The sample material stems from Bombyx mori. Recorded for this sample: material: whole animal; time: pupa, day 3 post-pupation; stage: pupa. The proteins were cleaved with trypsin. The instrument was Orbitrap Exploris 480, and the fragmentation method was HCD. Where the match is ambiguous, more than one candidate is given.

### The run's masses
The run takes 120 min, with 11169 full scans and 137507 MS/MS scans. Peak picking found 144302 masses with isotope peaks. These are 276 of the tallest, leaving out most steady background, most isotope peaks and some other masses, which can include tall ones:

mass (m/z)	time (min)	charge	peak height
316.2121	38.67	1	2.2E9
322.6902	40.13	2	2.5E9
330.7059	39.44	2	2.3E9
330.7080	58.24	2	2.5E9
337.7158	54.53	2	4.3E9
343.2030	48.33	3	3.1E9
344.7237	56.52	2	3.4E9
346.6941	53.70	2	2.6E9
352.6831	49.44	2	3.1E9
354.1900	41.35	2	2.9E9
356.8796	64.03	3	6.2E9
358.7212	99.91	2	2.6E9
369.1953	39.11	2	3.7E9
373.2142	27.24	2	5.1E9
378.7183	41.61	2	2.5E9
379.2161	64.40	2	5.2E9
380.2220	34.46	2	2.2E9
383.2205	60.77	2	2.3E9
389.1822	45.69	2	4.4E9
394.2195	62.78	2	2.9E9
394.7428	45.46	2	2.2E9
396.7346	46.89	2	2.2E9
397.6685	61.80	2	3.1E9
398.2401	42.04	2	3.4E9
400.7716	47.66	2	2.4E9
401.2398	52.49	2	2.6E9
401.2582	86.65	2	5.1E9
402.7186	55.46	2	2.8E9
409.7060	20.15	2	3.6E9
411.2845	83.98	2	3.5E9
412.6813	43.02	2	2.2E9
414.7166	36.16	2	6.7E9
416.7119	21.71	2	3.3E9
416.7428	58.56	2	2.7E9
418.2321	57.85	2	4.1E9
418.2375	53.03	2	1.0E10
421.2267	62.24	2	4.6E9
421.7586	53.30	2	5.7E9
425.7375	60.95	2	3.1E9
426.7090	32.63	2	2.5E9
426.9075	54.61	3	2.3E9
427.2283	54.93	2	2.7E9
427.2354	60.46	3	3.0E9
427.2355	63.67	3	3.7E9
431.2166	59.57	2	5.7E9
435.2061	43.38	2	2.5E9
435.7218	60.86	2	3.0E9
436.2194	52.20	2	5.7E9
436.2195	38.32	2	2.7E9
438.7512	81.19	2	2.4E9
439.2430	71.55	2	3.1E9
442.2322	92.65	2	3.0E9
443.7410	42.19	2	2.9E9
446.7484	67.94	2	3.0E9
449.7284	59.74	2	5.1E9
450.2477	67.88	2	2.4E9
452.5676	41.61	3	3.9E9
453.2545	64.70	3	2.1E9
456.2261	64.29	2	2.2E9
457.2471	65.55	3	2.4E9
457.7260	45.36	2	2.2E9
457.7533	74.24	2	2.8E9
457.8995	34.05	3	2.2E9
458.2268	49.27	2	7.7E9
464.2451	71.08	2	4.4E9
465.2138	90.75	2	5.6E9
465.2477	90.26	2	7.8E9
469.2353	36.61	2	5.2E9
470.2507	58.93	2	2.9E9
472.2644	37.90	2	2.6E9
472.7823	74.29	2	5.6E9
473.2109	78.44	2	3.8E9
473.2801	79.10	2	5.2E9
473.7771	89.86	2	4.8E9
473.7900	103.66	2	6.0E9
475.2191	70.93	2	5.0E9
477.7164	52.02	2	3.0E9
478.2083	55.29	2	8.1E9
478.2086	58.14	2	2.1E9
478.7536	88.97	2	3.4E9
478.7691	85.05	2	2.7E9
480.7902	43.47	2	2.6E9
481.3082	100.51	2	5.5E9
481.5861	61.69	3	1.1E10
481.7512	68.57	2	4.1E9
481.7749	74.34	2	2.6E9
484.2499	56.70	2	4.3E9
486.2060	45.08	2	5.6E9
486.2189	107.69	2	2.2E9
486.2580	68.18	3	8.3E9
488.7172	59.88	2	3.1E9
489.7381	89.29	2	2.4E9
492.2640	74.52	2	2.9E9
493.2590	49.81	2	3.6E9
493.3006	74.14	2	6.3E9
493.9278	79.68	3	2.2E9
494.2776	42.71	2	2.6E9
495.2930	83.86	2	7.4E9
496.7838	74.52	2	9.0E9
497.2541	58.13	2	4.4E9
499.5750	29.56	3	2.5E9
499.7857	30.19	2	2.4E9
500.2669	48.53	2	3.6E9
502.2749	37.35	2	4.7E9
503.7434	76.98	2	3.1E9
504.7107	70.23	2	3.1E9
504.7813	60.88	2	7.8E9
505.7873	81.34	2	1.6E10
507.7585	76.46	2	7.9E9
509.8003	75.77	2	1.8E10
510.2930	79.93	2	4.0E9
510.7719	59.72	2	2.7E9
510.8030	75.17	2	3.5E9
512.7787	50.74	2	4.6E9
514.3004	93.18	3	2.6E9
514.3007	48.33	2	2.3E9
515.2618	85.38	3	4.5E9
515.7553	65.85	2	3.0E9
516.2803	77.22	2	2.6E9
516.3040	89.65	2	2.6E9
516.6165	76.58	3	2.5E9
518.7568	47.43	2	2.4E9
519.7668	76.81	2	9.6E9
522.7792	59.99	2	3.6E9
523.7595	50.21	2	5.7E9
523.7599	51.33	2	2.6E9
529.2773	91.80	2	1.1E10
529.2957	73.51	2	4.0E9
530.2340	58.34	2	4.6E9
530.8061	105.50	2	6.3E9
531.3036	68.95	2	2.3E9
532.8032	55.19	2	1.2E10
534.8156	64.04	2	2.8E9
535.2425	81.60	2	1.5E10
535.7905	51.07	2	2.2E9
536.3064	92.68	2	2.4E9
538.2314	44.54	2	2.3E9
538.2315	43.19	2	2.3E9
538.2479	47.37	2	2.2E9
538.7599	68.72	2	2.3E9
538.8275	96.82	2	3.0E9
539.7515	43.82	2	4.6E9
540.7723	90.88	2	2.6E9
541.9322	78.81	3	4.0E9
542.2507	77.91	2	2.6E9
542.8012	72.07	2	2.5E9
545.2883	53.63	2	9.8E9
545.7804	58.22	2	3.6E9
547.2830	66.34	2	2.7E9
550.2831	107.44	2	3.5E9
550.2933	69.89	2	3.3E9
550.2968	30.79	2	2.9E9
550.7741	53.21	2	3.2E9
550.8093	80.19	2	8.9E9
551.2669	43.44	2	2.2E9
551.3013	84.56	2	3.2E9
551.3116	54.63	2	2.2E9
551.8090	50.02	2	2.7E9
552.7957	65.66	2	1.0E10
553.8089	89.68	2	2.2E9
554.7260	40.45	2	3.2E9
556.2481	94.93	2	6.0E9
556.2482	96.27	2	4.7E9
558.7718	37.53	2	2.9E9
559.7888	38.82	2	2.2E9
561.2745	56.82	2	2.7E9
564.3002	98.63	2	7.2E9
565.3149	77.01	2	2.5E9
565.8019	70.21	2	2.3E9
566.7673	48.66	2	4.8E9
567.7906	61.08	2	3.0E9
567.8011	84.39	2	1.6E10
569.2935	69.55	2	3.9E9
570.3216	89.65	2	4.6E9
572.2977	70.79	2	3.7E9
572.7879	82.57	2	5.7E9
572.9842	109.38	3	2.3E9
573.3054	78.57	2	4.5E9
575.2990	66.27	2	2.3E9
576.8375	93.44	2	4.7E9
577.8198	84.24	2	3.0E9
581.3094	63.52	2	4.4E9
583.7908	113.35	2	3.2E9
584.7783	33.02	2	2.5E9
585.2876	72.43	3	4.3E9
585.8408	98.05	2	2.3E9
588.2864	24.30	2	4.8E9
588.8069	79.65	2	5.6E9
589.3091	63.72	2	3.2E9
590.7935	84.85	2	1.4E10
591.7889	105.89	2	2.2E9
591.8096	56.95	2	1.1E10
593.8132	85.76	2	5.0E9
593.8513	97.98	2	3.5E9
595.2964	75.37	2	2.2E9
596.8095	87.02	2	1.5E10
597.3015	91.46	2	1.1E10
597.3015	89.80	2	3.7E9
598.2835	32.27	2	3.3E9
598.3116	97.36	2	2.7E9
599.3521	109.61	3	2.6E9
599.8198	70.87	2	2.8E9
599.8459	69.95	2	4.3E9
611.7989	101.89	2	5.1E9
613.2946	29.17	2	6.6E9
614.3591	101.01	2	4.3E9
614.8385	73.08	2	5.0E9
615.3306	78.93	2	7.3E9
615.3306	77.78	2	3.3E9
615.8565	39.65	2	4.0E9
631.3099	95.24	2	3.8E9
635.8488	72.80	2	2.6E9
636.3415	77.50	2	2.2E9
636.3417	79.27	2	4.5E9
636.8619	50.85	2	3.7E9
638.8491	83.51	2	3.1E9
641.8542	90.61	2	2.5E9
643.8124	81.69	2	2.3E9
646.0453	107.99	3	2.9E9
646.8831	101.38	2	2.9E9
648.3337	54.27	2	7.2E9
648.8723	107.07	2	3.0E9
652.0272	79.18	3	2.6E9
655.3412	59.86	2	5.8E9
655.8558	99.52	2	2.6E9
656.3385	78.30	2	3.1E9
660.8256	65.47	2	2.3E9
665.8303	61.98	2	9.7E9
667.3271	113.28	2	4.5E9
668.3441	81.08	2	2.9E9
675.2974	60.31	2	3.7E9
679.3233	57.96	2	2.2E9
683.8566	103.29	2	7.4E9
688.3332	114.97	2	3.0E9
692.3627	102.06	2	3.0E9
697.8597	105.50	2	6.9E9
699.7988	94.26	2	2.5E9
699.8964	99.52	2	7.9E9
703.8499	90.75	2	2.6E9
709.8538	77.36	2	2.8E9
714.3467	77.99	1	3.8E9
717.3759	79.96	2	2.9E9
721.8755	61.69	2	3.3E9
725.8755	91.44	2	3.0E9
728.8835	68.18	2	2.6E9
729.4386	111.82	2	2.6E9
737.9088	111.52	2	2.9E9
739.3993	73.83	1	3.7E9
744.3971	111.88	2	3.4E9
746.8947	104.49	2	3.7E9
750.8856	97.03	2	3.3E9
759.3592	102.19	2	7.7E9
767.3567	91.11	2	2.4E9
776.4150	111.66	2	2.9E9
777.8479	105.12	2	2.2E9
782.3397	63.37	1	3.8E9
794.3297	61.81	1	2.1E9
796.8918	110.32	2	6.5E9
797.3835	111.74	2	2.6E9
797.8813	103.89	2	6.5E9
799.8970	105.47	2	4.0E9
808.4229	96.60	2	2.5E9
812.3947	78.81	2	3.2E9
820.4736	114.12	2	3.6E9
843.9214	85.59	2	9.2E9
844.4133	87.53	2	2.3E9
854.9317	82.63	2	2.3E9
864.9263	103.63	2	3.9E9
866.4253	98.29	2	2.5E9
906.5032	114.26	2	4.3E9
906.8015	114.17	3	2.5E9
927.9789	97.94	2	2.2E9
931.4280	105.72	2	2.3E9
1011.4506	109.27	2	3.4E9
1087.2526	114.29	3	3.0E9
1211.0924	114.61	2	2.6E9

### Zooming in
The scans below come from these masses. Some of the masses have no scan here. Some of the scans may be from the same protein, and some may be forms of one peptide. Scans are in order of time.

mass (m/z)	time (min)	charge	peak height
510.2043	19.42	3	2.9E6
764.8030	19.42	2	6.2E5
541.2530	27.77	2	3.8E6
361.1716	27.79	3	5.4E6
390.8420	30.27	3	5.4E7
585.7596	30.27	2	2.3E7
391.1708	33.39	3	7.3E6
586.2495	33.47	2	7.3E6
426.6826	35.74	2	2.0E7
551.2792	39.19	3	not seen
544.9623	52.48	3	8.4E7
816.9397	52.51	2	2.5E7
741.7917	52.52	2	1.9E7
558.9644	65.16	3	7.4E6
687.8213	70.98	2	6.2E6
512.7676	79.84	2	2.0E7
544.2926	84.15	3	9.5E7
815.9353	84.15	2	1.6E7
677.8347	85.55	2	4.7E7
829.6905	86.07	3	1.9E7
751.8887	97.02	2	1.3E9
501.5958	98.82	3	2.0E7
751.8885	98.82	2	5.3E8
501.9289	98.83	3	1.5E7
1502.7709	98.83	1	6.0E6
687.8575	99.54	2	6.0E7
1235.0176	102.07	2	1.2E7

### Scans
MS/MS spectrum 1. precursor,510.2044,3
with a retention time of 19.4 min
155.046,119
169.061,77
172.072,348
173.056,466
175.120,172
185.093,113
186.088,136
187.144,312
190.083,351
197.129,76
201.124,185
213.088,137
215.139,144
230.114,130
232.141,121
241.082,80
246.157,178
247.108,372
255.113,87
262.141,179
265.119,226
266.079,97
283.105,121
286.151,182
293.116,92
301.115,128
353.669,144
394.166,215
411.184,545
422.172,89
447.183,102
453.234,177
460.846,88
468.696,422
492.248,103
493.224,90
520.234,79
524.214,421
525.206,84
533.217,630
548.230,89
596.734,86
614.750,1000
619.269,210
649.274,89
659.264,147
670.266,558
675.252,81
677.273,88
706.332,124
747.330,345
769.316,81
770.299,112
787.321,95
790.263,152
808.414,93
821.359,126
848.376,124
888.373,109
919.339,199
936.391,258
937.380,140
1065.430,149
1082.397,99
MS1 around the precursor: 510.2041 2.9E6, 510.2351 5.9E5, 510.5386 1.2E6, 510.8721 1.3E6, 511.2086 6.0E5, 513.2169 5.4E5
Interpreted peaks: 155.046 (b2-H2O) | 173.056 (b2) | 186.088 (internal-GQ) | 262.141 (y2) | 265.119 (internal-YE-CO) | 283.105 (b3-H2O) | 293.116 (internal-YE) | 301.115 (b3) | 353.669 (y5 2+) | 411.184 (y6 2+) | 422.172 (y3) | 468.696 (y7 2+) | 524.214 (y8-H2O 2+) | 533.217 (y8 2+) | 614.750 (y9 2+) | 670.266 (y10-NH3 2+) | 706.332 (y5) | 821.359 (y6) | 936.391 (y7) | 1065.430 (y8)
Top hit: DGQYEDDRQC(cam)DK
How sure: near certain
Runners-up: none

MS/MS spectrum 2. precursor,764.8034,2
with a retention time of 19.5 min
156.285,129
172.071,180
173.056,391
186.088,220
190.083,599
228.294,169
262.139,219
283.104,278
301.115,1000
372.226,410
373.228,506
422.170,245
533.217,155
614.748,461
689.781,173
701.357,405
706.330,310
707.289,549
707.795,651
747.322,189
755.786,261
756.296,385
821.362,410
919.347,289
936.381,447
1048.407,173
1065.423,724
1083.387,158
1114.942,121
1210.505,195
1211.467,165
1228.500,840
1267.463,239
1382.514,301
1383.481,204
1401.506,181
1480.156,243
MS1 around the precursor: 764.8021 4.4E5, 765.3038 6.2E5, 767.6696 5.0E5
Same neutral mass as scan 1, at another charge and at about the same time. The peaks in common include scan 1's y2, y3, y5, y6, y7, y8, y8 2+ and y9 2+.
Interpreted peaks: 173.056 (b2) | 186.088 (internal-GQ) | 262.139 (y2) | 283.104 (b3-H2O) | 301.115 (b3) | 422.170 (y3) | 533.217 (y8 2+) | 614.748 (y9 2+) | 706.330 (y5) | 707.289 (y11 2+) | 707.795 (y11 2+ isotope) | 755.786 (parent-H2O 2+) | 756.296 (parent-NH3 2+) | 821.362 (y6) | 919.347 (y7-NH3) | 936.381 (y7) | 1048.407 (y8-NH3) | 1065.423 (y8) | 1211.467 (y9-NH3) | 1228.500 (y9) | 1267.463 (b10) | 1382.514 (b11)
Top hit: DGQYEDDRQC(cam)DK
How sure: near certain
Runners-up: none

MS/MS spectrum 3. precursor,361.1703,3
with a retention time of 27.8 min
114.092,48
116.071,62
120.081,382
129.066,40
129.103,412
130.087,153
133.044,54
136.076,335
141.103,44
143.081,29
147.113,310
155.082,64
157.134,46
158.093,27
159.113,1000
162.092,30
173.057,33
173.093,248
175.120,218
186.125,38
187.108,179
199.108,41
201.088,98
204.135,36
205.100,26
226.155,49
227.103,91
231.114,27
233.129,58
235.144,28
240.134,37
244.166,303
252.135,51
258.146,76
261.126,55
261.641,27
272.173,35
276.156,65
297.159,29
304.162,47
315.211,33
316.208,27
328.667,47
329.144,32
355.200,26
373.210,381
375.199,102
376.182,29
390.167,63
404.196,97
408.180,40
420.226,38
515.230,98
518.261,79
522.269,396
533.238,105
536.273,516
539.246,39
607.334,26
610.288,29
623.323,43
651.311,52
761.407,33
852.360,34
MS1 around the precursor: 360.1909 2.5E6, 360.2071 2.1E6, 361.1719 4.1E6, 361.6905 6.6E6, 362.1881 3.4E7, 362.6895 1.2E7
Interpreted peaks: 120.081 (immonium F) | 129.103 (y1-H2O) | 130.087 (y1-NH3) | 133.044 (immonium C(cam)) | 147.113 (y1) | 173.093 (b3 2+) | 226.155 (y2-H2O) | 244.166 (y2) | 404.196 (y3) | 515.230 (y4-H2O) | 533.238 (y4) | 852.360 (y7)
Top hit: TKDGFEC(cam)PK
How sure: very likely
Runners-up: none

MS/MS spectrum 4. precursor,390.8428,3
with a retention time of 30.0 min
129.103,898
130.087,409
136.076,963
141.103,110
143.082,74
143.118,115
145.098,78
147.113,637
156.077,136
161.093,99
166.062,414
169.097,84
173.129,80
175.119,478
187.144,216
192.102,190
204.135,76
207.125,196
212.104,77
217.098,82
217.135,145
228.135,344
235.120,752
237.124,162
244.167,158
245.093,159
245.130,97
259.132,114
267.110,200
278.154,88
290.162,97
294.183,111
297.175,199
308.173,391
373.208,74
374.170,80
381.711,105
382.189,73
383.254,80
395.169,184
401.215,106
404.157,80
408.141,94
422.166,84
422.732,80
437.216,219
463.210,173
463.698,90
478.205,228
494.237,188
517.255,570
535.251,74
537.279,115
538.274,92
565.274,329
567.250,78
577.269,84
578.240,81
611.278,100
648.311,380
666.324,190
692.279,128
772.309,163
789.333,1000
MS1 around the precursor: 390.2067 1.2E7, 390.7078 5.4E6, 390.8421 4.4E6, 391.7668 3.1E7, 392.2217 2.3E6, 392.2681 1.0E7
Interpreted peaks: 175.119 (y1) | 217.135 (a2) | 245.130 (b2) | 382.189 (b3) | 395.169 (y6 2+) | 463.210 (y3) | 463.698 (y7 2+) | 578.240 (y4) | 692.279 (y5) | 772.309 (y6-NH3) | 789.333 (y6)
Top hit: FPHPNDC(cam)QR
How sure: near certain
Runners-up: none

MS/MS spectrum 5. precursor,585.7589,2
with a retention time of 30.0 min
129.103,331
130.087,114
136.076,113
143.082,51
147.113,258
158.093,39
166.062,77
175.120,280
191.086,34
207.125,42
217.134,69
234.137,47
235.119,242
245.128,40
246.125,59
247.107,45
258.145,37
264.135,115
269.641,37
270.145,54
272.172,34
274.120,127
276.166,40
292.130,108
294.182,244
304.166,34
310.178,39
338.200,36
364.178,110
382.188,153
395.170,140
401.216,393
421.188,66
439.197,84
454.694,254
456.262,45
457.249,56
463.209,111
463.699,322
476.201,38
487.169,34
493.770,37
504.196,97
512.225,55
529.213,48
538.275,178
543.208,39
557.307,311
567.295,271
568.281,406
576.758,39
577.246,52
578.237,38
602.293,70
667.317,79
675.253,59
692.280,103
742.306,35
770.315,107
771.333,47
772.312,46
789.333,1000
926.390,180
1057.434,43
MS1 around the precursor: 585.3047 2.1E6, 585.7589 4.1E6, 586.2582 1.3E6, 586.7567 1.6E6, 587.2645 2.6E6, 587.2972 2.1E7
The same neutral mass as scan 4, in a different charge state and at about the same time. Recurring here: scan 4's b3, y1, y3, y4, y5, y6, y6 2+ and y7 2+.
Interpreted peaks: 158.093 (y1-NH3) | 175.120 (y1) | 217.134 (a2) | 245.128 (b2) | 364.178 (b3-H2O) | 382.188 (b3) | 395.170 (y6 2+) | 454.694 (y7-H2O 2+) | 463.209 (y3) | 463.699 (y7 2+) | 512.225 (y8 2+) | 576.758 (parent-H2O 2+) | 577.246 (parent-NH3 2+) | 578.237 (y4) | 675.253 (y5-NH3) | 692.280 (y5) | 772.312 (y6-NH3) | 789.333 (y6) | 926.390 (y7)
Top hit: FPHPNDC(cam)QR
How sure: near certain
Runners-up: none

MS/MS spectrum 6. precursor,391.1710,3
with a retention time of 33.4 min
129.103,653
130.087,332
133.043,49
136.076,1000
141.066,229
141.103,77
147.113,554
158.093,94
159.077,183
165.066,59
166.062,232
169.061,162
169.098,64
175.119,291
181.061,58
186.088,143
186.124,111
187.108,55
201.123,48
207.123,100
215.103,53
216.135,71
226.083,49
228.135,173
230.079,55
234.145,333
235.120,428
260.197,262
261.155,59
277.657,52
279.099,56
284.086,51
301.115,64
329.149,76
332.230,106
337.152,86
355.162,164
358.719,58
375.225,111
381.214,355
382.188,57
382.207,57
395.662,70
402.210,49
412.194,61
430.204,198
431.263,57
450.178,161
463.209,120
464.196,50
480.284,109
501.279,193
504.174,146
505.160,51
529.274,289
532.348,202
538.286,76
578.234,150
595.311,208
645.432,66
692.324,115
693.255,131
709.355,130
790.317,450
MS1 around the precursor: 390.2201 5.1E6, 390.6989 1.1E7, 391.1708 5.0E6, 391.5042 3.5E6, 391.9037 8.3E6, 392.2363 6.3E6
Compared with scan 4, the neutral mass is about 0.98 Da heavier. Recurring here: that scan's b3, y1, y3 and y4. Moved by the same mass, divided by the ion's charge: scan 4's y6 to 790.317, y6 2+ to 395.662, y7 2+ to 464.196.
Interpreted peaks: 133.043 (immonium C(cam)) | 158.093 (y1-NH3) | 175.119 (y1) | 382.188 (b3) | 395.662 (y6 2+) | 463.209 (y3) | 464.196 (y7 2+) | 578.234 (y4) | 790.317 (y6)
Top hit: FPHPN(deam)DC(cam)QR
How sure: very likely
Runners-up: none

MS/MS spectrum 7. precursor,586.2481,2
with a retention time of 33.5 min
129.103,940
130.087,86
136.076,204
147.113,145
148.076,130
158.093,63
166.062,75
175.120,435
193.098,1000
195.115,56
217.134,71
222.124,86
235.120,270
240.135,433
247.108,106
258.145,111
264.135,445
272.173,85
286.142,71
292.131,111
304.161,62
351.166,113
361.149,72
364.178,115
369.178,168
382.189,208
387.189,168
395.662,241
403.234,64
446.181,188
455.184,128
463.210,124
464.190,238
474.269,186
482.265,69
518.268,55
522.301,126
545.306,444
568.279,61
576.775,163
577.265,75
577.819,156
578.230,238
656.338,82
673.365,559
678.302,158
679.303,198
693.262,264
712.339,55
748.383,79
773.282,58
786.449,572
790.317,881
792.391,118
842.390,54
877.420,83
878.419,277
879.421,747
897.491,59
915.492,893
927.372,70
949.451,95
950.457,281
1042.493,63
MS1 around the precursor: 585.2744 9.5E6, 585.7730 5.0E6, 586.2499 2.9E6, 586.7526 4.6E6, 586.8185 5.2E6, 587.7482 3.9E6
Same neutral mass as scan 6, in a different charge state and at about the same time. Shared peaks include that scan's b3, y1, y3, y6, y6 2+ and y7 2+.
Interpreted peaks: 158.093 (y1-NH3) | 175.120 (y1) | 217.134 (a2) | 364.178 (b3-H2O) | 382.189 (b3) | 395.662 (y6 2+) | 446.181 (y3-NH3) | 455.184 (y7-H2O 2+) | 463.210 (y3) | 464.190 (y7 2+) | 693.262 (y5) | 790.317 (y6) | 927.372 (y7)
Top hit: FPHPN(deam)DC(cam)QR
How sure: very likely
Runners-up: none

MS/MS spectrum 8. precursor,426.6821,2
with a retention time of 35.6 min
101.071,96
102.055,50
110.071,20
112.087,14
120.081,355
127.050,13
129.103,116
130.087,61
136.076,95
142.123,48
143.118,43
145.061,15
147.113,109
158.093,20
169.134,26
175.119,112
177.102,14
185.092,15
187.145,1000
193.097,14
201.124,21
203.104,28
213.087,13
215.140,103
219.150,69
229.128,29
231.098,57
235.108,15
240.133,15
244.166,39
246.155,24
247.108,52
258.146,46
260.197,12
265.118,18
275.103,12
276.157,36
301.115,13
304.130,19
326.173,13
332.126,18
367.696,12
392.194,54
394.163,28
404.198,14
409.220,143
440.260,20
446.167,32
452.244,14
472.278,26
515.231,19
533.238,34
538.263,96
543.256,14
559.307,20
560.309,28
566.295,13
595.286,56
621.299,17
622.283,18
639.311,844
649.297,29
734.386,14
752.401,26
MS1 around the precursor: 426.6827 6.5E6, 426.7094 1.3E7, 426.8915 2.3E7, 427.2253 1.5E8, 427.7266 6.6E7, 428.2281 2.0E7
Compared with scan 3, the neutral mass is about 229.14 Da lighter. Recurring here: that scan's y1, y2, y3 and y4.
Interpreted peaks: 102.055 (immonium E) | 120.081 (immonium F) | 129.103 (y1-H2O) | 130.087 (y1-NH3) | 145.061 (a2) | 147.113 (y1) | 244.166 (y2) | 404.198 (y3) | 515.231 (y4-H2O) | 533.238 (y4)
Top hit: DGFEC(cam)PK
How sure: toss-up
Runners-up: none

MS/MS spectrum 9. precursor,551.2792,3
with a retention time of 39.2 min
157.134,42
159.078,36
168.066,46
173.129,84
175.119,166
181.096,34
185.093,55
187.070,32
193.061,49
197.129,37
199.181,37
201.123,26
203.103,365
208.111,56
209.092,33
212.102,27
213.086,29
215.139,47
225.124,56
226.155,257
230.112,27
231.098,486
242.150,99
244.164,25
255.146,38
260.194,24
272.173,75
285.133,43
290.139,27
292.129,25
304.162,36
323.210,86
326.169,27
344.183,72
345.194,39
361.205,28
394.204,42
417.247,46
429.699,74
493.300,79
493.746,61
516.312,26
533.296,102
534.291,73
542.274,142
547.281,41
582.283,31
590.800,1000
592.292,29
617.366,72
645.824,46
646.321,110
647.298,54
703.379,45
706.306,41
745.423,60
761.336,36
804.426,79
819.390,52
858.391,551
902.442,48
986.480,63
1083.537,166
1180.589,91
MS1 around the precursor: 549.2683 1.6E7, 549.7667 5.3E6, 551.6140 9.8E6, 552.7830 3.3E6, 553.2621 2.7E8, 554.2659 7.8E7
Interpreted peaks: 175.119 (y1) | 203.103 (a2) | 212.102 (internal-PN) | 213.086 (b2-H2O) | 226.155 (internal-PK) | 231.098 (b2) | 242.150 (internal-LQ) | 255.146 (y2-NH3) | 272.173 (y2) | 323.210 (internal-PPK) | 326.169 (b3-H2O) | 344.183 (b3) | 429.699 (y7 2+) | 493.746 (y8 2+) | 542.274 (y9 2+) | 582.283 (y10-NH3 2+) | 590.800 (y10 2+) | 645.824 (y11-H2O 2+) | 646.321 (y11-NH3 2+) | 647.298 (y5) | 761.336 (y6) | 858.391 (y7) | 986.480 (y8) | 1083.537 (y9) | 1180.589 (y10)
Top hit: TELQPPKPNSQC(cam)PR
How sure: near certain
Runners-up: none

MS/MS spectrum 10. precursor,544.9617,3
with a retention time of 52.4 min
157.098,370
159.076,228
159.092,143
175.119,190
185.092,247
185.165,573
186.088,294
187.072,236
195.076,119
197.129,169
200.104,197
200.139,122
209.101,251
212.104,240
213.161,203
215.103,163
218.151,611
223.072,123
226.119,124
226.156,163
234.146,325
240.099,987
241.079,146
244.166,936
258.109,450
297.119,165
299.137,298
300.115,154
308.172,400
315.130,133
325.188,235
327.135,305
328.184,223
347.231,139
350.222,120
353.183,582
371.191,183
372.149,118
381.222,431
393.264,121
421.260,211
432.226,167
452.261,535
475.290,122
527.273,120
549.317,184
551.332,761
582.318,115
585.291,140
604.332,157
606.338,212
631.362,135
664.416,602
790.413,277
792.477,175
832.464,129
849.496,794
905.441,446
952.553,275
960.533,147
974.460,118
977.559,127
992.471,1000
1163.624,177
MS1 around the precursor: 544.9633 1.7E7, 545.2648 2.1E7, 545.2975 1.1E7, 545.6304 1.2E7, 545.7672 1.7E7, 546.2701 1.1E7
Interpreted peaks: 159.076 (internal-DA-CO) | 185.165 (internal-LV-CO) | 186.088 (internal-QG) | 187.072 (internal-DA) | 200.104 (internal-AQ) | 213.161 (internal-LV) | 215.103 (internal-VD) | 226.156 (y2-H2O) | 240.099 (b2-H2O) | 241.079 (b2-NH3) | 244.166 (y2) | 258.109 (b2) | 308.172 (internal-VAH) | 315.130 (internal-DAQ) | 353.183 (b3-H2O) | 371.191 (b3) | 381.222 (y3) | 421.260 (internal-IVAH) | 452.261 (y4) | 551.332 (y5) | 582.318 (y11 2+) | 585.291 (b5) | 664.416 (y6) | 792.477 (y7) | 832.464 (y8-NH3) | 849.496 (y8) | 960.533 (y9-NH3) | 977.559 (y9) | 1163.624 (y11)
Top hit: EQLVDAQGQIVAHPK
How sure: near certain
Runners-up: none

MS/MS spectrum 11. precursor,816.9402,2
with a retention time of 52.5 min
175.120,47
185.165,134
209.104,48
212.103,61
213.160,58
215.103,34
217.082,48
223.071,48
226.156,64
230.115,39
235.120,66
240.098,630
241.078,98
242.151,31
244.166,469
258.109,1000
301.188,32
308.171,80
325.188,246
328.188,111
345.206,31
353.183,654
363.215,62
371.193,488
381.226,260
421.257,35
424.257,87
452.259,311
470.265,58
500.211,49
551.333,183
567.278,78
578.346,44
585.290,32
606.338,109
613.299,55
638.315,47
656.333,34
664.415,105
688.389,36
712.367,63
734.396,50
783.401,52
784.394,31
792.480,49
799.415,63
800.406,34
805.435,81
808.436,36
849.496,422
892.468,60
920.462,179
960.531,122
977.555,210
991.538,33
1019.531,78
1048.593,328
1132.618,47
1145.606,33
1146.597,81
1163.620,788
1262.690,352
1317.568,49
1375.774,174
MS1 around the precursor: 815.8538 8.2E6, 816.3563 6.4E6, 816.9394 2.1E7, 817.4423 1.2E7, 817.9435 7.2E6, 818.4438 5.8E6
Same neutral mass as scan 10, in a different charge state and at about the same time. The peaks in common include that scan's y3, y4, y5, y6, y7, y8, y9 and y11.
Interpreted peaks: 185.165 (internal-LV-CO) | 209.104 (internal-AH) | 213.160 (internal-LV) | 215.103 (internal-VD) | 226.156 (y2-H2O) | 230.115 (a2) | 235.120 (internal-HP) | 240.098 (b2-H2O) | 242.151 (internal-QL) | 244.166 (y2) | 258.109 (b2) | 308.171 (internal-VAH) | 328.188 (internal-LVD) | 353.183 (b3-H2O) | 363.215 (y3-H2O) | 371.193 (b3) | 381.226 (y3) | 421.257 (internal-IVAH) | 452.259 (y4) | 470.265 (b4) | 551.333 (y5) | 567.278 (b5-H2O) | 585.290 (b5) | 638.315 (b6-H2O) | 656.333 (b6) | 664.415 (y6) | 688.389 (y13 2+) | 784.394 (b7) | 792.480 (y7) | 849.496 (y8) | 960.531 (y9-NH3) | 977.555 (y9) | 1048.593 (y10) | 1145.606 (y11-H2O) | 1146.597 (y11-NH3) | 1163.620 (y11) | 1262.690 (y12) | 1375.774 (y13)
Top hit: EQLVDAQGQIVAHPK
How sure: near certain
Runners-up: none

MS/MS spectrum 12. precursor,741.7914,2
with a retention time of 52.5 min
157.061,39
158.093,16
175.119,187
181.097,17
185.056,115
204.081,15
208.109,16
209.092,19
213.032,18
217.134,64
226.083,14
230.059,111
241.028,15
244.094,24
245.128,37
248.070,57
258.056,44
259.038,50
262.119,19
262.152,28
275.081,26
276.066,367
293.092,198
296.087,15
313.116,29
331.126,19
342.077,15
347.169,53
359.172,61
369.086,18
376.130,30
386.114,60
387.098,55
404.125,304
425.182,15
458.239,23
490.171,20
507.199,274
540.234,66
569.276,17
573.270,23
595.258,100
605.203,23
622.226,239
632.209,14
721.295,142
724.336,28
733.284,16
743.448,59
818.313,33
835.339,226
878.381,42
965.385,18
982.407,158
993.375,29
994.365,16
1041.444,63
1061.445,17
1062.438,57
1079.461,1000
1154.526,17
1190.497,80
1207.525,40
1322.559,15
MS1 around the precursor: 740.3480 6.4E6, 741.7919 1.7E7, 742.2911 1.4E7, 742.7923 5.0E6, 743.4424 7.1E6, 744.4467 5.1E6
Interpreted peaks: 158.093 (y1-NH3) | 175.119 (y1) | 217.134 (internal-PF-CO) | 244.094 (internal-DQ) | 245.128 (internal-PF) | 248.070 (a2) | 258.056 (b2-H2O) | 262.119 (internal-FN) | 276.066 (b2) | 347.169 (y3) | 359.172 (internal-PFN) | 376.130 (a3) | 386.114 (b3-H2O) | 387.098 (b3-NH3) | 404.125 (b3) | 458.239 (internal-PFNV) | 490.171 (y4-NH3) | 507.199 (y4) | 540.234 (y9 2+) | 573.270 (internal-PFNVD) | 595.258 (y10-H2O 2+) | 605.203 (y5-NH3) | 622.226 (y5) | 721.295 (y6) | 733.284 (parent-NH3 2+) | 818.313 (y7-NH3) | 835.339 (y7) | 965.385 (y8-NH3) | 982.407 (y8) | 1061.445 (y9-H2O) | 1062.438 (y9-NH3) | 1079.461 (y9) | 1190.497 (y10-NH3) | 1207.525 (y10)
Top hit: C(cam)DQPFNVDC(cam)GDR
How sure: near certain
Runners-up: none

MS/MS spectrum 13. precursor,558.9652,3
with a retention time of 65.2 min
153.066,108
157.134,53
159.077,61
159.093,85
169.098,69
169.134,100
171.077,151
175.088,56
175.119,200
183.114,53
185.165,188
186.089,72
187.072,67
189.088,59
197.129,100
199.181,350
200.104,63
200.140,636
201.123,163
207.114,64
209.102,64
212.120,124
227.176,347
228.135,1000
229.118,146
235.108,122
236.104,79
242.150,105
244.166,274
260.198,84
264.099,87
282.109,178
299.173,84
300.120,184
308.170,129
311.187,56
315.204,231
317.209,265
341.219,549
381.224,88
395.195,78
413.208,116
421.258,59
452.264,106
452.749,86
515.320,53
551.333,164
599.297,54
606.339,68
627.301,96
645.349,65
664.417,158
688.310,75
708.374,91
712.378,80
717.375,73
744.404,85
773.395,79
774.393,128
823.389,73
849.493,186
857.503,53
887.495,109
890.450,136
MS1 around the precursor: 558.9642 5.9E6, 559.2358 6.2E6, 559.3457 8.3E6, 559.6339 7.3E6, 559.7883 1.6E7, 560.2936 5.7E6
Relative to scan 11, the neutral mass is about 42.01 Da heavier. Shared peaks include that scan's y2, y3, y4, y5, y6 and y8. Shifted by that mass: that scan's b2 to 300.120, b3 to 413.208, b5 to 627.301.
Interpreted peaks: 244.166 (y2) | 282.109 (b2-H2O) | 300.120 (b2) | 381.224 (y3) | 395.195 (b3-H2O) | 413.208 (b3) | 452.264 (y4) | 551.333 (y5) | 627.301 (b5) | 664.417 (y6) | 849.493 (y8)
Top hit: (ac)-EQLVDAQGQIVAHPK
How sure: likely
Runners-up: none

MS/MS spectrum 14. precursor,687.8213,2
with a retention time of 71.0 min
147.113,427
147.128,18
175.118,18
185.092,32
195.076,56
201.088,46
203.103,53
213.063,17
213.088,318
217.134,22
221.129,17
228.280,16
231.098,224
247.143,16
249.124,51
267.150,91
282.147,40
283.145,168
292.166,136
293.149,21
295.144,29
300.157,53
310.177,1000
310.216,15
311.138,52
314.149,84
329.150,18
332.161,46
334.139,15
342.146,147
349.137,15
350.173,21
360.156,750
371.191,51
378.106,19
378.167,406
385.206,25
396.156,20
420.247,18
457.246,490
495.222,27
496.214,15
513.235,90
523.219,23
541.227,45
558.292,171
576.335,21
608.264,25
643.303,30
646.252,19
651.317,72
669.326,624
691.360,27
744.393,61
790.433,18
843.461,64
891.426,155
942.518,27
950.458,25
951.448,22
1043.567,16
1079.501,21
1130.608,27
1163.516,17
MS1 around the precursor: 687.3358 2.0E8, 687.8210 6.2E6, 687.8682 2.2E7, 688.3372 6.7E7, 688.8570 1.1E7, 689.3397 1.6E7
Interpreted peaks: 147.113 (y1) | 267.150 (a2) | 295.144 (b2) | 420.247 (y4) | 576.335 (y6) | 691.360 (y7) | 790.433 (y8) | 950.458 (y9) | 1079.501 (y10)
Top hit: FFEC(cam)VDGVATTK selected as M+1
How sure: toss-up
Runners-up: none

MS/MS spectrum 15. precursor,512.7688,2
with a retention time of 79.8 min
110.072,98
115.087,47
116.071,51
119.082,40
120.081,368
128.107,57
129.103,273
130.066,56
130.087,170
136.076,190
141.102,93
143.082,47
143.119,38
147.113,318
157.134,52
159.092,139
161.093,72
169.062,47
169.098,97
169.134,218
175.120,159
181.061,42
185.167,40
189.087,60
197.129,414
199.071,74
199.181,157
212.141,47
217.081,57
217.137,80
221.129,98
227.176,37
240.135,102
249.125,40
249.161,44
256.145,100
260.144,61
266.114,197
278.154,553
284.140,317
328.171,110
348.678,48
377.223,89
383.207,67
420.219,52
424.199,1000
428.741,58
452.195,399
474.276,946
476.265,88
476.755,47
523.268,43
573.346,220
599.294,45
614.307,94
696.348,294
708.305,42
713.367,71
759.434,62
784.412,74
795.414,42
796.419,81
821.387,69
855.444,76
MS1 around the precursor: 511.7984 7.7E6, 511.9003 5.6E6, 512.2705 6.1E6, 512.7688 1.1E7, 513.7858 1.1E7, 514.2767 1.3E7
Interpreted peaks: -
Top hit: no reliable match

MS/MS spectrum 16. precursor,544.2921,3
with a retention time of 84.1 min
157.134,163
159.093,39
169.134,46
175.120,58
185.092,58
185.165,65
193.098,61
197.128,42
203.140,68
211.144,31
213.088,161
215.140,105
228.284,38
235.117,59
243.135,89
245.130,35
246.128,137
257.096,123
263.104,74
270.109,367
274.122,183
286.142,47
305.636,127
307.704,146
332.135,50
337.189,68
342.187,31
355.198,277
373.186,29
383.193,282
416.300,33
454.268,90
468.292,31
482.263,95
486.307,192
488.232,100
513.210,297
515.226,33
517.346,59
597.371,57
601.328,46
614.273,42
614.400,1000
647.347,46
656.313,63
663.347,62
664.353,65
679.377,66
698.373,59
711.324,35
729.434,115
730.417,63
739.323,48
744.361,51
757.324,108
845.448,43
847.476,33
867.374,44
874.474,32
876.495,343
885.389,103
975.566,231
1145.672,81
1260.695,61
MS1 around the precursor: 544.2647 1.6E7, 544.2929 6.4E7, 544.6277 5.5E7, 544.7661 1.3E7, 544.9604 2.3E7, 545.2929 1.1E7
Interpreted peaks: 246.128 (a2) | 270.109 (internal-PDG) | 274.122 (b2) | 286.142 (internal-DGL) | 307.704 (y5 2+) | 383.193 (internal-PDGL) | 416.300 (y3) | 468.292 (internal-PTIR) | 482.263 (internal-PDGLV) | 517.346 (y4) | 597.371 (y5-NH3) | 614.400 (y5) | 656.313 (b6) | 679.377 (y12 2+) | 729.434 (y6) | 876.495 (y7) | 975.566 (y8) | 1145.672 (y10) | 1260.695 (y11)
Top hit: LC(cam)PDGLVFDPTIRK
How sure: near certain
Runners-up: none

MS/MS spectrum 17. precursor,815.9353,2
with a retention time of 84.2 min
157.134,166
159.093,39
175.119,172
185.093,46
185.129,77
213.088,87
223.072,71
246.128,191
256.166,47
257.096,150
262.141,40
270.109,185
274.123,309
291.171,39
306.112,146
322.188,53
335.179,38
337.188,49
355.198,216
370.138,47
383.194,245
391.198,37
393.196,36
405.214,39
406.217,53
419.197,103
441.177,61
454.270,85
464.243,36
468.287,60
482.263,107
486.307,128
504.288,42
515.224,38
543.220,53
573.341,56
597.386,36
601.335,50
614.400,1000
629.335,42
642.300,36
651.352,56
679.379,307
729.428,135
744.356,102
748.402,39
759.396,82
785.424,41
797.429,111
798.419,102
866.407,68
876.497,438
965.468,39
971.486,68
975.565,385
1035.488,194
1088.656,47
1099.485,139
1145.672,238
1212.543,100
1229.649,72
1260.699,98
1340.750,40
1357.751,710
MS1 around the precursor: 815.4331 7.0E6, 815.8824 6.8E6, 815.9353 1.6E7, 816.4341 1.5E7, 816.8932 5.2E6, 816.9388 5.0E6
Same neutral mass as scan 16, in a different charge state and at about the same time. Shared peaks include that scan's b2, y5, y6, y7, y8, y10, y11 and y12 2+.
Interpreted peaks: 185.093 (internal-PD-CO) | 213.088 (internal-PD) | 246.128 (a2) | 270.109 (internal-PDG) | 274.123 (b2) | 383.194 (internal-PDGL) | 482.263 (internal-PDGLV) | 543.220 (b5) | 573.341 (y10 2+) | 614.400 (y5) | 629.335 (internal-PDGLVF) | 679.379 (y12 2+) | 729.428 (y6) | 759.396 (y13 2+) | 876.497 (y7) | 975.565 (y8) | 1088.656 (y9) | 1145.672 (y10) | 1260.699 (y11) | 1357.751 (y12)
Top hit: LC(cam)PDGLVFDPTIRK
How sure: near certain
Runners-up: none

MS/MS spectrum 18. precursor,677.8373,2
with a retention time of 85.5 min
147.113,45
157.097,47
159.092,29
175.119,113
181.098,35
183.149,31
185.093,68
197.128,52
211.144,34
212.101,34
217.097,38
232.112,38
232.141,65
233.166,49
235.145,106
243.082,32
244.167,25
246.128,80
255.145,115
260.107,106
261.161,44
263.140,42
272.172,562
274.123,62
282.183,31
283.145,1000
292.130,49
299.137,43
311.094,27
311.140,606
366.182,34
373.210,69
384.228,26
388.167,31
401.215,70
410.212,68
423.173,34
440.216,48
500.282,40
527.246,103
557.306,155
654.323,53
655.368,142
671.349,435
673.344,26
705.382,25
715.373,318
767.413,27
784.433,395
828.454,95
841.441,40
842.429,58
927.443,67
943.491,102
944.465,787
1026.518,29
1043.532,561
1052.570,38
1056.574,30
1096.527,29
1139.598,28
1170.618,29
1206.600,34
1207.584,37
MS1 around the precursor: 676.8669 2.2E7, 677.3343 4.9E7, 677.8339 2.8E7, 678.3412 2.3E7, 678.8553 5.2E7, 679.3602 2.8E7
Interpreted peaks: 157.097 (internal-GV) | 175.119 (y1) | 232.112 (internal-VC(cam)-CO) | 235.145 (internal-YV-CO) | 246.128 (internal-C(cam)L-CO) | 255.145 (y2-NH3) | 260.107 (internal-VC(cam)) | 263.140 (internal-YV) | 272.172 (y2) | 274.123 (internal-C(cam)L) | 283.145 (a2) | 311.140 (b2) | 384.228 (internal-LNGV) | 388.167 (internal-C(cam)LN) | 401.215 (y3) | 410.212 (b3) | 423.173 (internal-YVC(cam)) | 500.282 (y4) | 557.306 (y5) | 654.323 (y6-NH3) | 671.349 (y6) | 767.413 (y7-NH3) | 784.433 (y7) | 927.443 (y8-NH3) | 944.465 (y8) | 1043.532 (y9) | 1206.600 (y10)
Top hit: FYVC(cam)LNGVEPR selected as M+1
How sure: near certain
Runners-up: none

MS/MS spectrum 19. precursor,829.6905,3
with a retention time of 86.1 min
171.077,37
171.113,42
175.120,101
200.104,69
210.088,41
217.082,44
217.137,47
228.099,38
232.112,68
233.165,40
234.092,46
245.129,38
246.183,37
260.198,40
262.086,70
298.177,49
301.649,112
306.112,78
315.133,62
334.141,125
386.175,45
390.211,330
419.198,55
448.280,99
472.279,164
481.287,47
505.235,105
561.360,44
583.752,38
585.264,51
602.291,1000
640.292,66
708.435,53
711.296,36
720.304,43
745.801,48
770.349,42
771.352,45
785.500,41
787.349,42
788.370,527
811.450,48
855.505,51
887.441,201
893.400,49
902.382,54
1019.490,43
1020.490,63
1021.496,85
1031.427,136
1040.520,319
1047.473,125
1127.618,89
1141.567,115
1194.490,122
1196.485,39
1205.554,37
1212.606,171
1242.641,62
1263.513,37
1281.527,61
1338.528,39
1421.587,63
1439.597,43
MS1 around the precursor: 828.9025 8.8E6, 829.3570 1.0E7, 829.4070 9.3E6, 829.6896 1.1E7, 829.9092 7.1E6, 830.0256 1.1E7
Interpreted peaks: 171.113 (internal-GL) | 175.120 (y1) | 234.092 (a2) | 262.086 (b2) | 301.649 (y6 2+) | 386.175 (y7-NH3 2+) | 390.211 (y4) | 505.235 (y5) | 585.264 (y6-NH3) | 602.291 (y6) | 640.292 (b6) | 711.296 (b13-H2O 2+) | 720.304 (b13 2+) | 771.352 (y7-NH3) | 787.349 (b7) | 788.370 (y7) | 887.441 (y8) | 902.382 (b8) | 1031.427 (b9) | 1047.473 (y9) | 1194.490 (b10) | 1205.554 (y11) | 1263.513 (b11-H2O) | 1281.527 (b11) | 1421.587 (b13-H2O) | 1439.597 (b13)
Top hit: C(cam)TAGLHFDEYSGTC(cam)VWPDSAGR selected as M+1
How sure: near certain
Runners-up: none

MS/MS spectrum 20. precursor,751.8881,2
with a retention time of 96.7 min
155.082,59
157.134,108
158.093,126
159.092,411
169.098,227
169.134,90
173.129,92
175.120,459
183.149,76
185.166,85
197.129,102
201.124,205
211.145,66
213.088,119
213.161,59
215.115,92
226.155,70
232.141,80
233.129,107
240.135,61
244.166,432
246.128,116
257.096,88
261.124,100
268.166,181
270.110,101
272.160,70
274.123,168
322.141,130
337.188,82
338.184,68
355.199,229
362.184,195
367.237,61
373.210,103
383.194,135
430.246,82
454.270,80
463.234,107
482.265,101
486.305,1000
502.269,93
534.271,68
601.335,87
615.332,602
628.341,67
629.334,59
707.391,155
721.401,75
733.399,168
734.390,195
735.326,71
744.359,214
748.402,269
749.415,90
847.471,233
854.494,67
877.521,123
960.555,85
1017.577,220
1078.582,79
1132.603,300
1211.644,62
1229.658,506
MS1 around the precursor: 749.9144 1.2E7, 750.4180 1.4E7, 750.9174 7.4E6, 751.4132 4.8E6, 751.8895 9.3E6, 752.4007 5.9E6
Against scan 16, this peptide measures about 128.09 Da lighter. The peaks in common include scan 16's b2. Shifted by that mass: scan 16's y5 to 486.305 (y4 here), y6 to 601.335 (y5 here), y7 to 748.402 (y6 here), y8 to 847.471 (y7 here), y10 to 1017.577 (y9 here).
Interpreted peaks: 158.093 (y1-NH3) | 175.120 (y1) | 185.166 (internal-LV-CO) | 213.088 (internal-PD) | 213.161 (internal-LV) | 246.128 (a2) | 270.110 (internal-PDG) | 274.123 (b2) | 383.194 (internal-PDGL) | 482.265 (internal-PDGLV) | 486.305 (y4) | 601.335 (y5) | 615.332 (y11 2+) | 629.334 (internal-PDGLVF) | 748.402 (y6) | 847.471 (y7) | 960.555 (y8) | 1017.577 (y9) | 1132.603 (y10) | 1211.644 (y11-H2O) | 1229.658 (y11)
Top hit: LC(cam)PDGLVFDPTIR
How sure: near certain
Runners-up: none

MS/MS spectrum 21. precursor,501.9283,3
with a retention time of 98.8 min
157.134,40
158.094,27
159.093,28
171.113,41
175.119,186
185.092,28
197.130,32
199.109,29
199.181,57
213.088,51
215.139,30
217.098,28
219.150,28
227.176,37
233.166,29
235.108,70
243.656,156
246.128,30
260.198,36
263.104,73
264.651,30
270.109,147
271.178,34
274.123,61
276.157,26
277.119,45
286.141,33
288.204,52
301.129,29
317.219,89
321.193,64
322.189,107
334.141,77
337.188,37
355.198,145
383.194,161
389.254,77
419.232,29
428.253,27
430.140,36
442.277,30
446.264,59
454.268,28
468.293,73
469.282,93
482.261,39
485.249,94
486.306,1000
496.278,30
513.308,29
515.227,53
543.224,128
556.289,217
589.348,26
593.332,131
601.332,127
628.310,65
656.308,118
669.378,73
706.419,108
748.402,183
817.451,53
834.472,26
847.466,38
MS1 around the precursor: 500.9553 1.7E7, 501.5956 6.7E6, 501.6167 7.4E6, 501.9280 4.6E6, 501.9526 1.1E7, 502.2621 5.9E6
Interpreted peaks: 158.094 (y1-NH3) | 171.113 (internal-GL) | 175.119 (y1) | 185.092 (internal-PD-CO) | 197.130 (internal-TI-H2O) | 199.109 (internal-PT) | 213.088 (internal-PD) | 215.139 (internal-TI) | 235.108 (internal-FD-CO) | 243.656 (y4 2+) | 246.128 (a2) | 263.104 (internal-FD) | 270.109 (internal-PDG) | 271.178 (y2-NH3) | 274.123 (b2) | 286.141 (internal-DGL) | 288.204 (y2) | 383.194 (internal-PDGL) | 389.254 (y3) | 430.140 (internal-C(cam)PDG) | 468.293 (y4-H2O) | 469.282 (y4-NH3) | 482.261 (internal-PDGLV) | 486.306 (y4) | 515.227 (a5) | 543.224 (b5) | 601.332 (y5) | 628.310 (a6) | 656.308 (b6) | 748.402 (y6) | 847.466 (y7)
Top hit: LC(cam)PDGLVFDPTIR selected as M+1
How sure: near certain
Runners-up: none

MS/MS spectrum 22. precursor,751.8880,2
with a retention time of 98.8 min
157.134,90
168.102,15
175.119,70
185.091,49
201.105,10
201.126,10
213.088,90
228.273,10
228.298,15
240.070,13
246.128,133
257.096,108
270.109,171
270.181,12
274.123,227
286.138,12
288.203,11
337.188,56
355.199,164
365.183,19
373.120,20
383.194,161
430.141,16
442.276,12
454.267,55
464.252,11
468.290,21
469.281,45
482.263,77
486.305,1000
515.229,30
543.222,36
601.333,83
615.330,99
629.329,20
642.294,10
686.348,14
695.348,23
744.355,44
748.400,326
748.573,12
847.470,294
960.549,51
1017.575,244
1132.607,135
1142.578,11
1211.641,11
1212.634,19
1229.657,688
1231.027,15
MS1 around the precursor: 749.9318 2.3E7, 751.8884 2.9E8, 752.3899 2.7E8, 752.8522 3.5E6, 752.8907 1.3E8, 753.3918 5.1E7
Same precursor as scan 20, but 2 min later. Shared peaks include that scan's y5, y6, y7, y8, y9, y10, y11 and y11 2+.
Interpreted peaks: 175.119 (y1) | 185.091 (internal-PD-CO) | 213.088 (internal-PD) | 246.128 (a2) | 270.109 (internal-PDG) | 270.181 (internal-GLV) | 274.123 (b2) | 286.138 (internal-DGL) | 288.203 (y2) | 373.120 (internal-C(cam)PD) | 383.194 (internal-PDGL) | 430.141 (internal-C(cam)PDG) | 468.290 (y4-H2O) | 469.281 (y4-NH3) | 482.263 (internal-PDGLV) | 486.305 (y4) | 515.229 (a5) | 543.222 (b5) | 601.333 (y5) | 615.330 (y11 2+) | 629.329 (internal-PDGLVF) | 686.348 (y12-H2O 2+) | 695.348 (y12 2+) | 748.400 (y6) | 847.470 (y7) | 960.549 (y8) | 1017.575 (y9) | 1132.607 (y10) | 1211.641 (y11-H2O) | 1212.634 (y11-NH3) | 1229.657 (y11)
Top hit: LC(cam)PDGLVFDPTIR
How sure: near certain
Runners-up: none

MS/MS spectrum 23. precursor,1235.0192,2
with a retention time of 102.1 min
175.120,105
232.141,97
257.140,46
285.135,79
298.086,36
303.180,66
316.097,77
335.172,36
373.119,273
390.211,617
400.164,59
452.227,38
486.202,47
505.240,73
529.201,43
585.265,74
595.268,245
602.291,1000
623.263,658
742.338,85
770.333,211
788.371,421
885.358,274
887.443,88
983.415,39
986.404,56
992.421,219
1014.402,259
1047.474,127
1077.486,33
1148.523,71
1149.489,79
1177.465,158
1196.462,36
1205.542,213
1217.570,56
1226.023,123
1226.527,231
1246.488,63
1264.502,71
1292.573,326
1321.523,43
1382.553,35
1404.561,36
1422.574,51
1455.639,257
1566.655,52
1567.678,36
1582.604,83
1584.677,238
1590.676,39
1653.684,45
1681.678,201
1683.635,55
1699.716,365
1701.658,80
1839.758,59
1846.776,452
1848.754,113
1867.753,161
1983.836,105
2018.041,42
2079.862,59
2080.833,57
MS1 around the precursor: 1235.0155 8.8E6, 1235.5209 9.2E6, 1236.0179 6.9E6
Interpreted peaks: 175.120 (y1) | 232.141 (y2) | 257.140 (internal-HF-CO) | 285.135 (internal-HF) | 298.086 (b3-H2O) | 303.180 (y3) | 316.097 (b3) | 373.119 (b4) | 390.211 (y4) | 400.164 (internal-HFD) | 486.202 (b5) | 505.240 (y5) | 585.265 (y6-NH3) | 595.268 (a6) | 602.291 (y6) | 623.263 (b6) | 742.338 (a7) | 770.333 (b7) | 788.371 (y7) | 885.358 (b8) | 887.443 (y8) | 983.415 (y17-H2O 2+) | 986.404 (a9) | 992.421 (y17 2+) | 1014.402 (b9) | 1047.474 (y9) | 1077.486 (y19 2+) | 1148.523 (y10) | 1177.465 (b10) | 1205.542 (y11) | 1226.023 (parent-H2O 2+) | 1226.527 (parent-H2O 2+ isotope) | 1246.488 (b11-H2O) | 1264.502 (b11) | 1292.573 (y12) | 1321.523 (b12) | 1404.561 (b13-H2O) | 1422.574 (b13) | 1455.639 (y13) | 1566.655 (y14-H2O) | 1582.604 (b14) | 1584.677 (y14) | 1653.684 (a15) | 1681.678 (b15) | 1699.716 (y15) | 1839.758 (a16) | 1846.776 (y16) | 1867.753 (b16) | 1983.836 (y17)
Top hit: C(pyrocam)TAGLHFDEYSGTC(cam)VWPDSAGR
How sure: likely
Runners-up: none

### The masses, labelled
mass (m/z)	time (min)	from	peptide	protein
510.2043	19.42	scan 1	DGQYEDDRQC(cam)DK	Chitin-binding type-2 domain-containing protein (A0A8R2AIH9)
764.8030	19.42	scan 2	DGQYEDDRQC(cam)DK	Chitin-binding type-2 domain-containing protein (A0A8R2AIH9)
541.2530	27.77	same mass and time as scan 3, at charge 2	TKDGFEC(cam)PK	Chitin-binding type-2 domain-containing protein (A0A8R2AIH9)
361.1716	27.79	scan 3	TKDGFEC(cam)PK	Chitin-binding type-2 domain-containing protein (A0A8R2AIH9)
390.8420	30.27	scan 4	FPHPNDC(cam)QR	Chitin-binding type-2 domain-containing protein (A0A8R2AIH9)
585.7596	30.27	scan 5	FPHPNDC(cam)QR	Chitin-binding type-2 domain-containing protein (A0A8R2AIH9)
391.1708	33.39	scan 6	FPHPN(deam)DC(cam)QR	Chitin-binding type-2 domain-containing protein (A0A8R2AIH9)
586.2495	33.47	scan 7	FPHPN(deam)DC(cam)QR	Chitin-binding type-2 domain-containing protein (A0A8R2AIH9)
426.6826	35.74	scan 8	DGFEC(cam)PK (uncertain)	Chitin-binding type-2 domain-containing protein (A0A8R2AIH9), if the peptide is right
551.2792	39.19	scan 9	TELQPPKPNSQC(cam)PR	Chitin-binding type-2 domain-containing protein (A0A8R2AIH9)
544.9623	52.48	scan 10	EQLVDAQGQIVAHPK	Chitin-binding type-2 domain-containing protein (A0A8R2AIH9)
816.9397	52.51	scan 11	EQLVDAQGQIVAHPK	Chitin-binding type-2 domain-containing protein (A0A8R2AIH9)
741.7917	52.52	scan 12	C(cam)DQPFNVDC(cam)GDR	Chitin-binding type-2 domain-containing protein (A0A8R2AIH9)
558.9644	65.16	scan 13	(ac)-EQLVDAQGQIVAHPK (uncertain)	Chitin-binding type-2 domain-containing protein (A0A8R2AIH9), if the peptide is right
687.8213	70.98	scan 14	FFEC(cam)VDGVATTK selected as M+1 (uncertain)	Chitin-binding type-2 domain-containing protein (A0A8R2AIH9), if the peptide is right
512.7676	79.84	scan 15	unassigned	-
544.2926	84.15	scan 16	LC(cam)PDGLVFDPTIRK	Chitin-binding type-2 domain-containing protein (A0A8R2AIH9)
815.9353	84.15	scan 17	LC(cam)PDGLVFDPTIRK	Chitin-binding type-2 domain-containing protein (A0A8R2AIH9)
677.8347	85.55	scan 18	FYVC(cam)LNGVEPR selected as M+1	Chitin-binding type-2 domain-containing protein (A0A8R2AIH9)
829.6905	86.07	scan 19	C(cam)TAGLHFDEYSGTC(cam)VWPDSAGR selected as M+1	Chitin-binding type-2 domain-containing protein (A0A8R2AIH9)
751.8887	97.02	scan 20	LC(cam)PDGLVFDPTIR	Chitin-binding type-2 domain-containing protein (A0A8R2AIH9)
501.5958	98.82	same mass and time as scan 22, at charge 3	LC(cam)PDGLVFDPTIR	Chitin-binding type-2 domain-containing protein (A0A8R2AIH9)
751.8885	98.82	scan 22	LC(cam)PDGLVFDPTIR	Chitin-binding type-2 domain-containing protein (A0A8R2AIH9)
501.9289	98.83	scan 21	LC(cam)PDGLVFDPTIR selected as M+1	Chitin-binding type-2 domain-containing protein (A0A8R2AIH9)
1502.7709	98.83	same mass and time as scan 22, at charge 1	LC(cam)PDGLVFDPTIR	Chitin-binding type-2 domain-containing protein (A0A8R2AIH9)
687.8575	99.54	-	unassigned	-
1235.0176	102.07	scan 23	C(pyrocam)TAGLHFDEYSGTC(cam)VWPDSAGR (uncertain)	Chitin-binding type-2 domain-containing protein (A0A8R2AIH9), if the peptide is right

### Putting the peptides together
- Scans 1, 2, 3, 4, 5, 6, 7, 9, 10, 11, 12, 16, 17, 18, 19, 20, 21 and 22: 10 peptides of Chitin-binding type-2 domain-containing protein (101739926, A0A8R2AIH9). These scans cover residues 24-35, 48-61, 65-90, 119-140 and 150-193 of its 237 residues. Scans 8, 13, 14 and 23 may belong here too.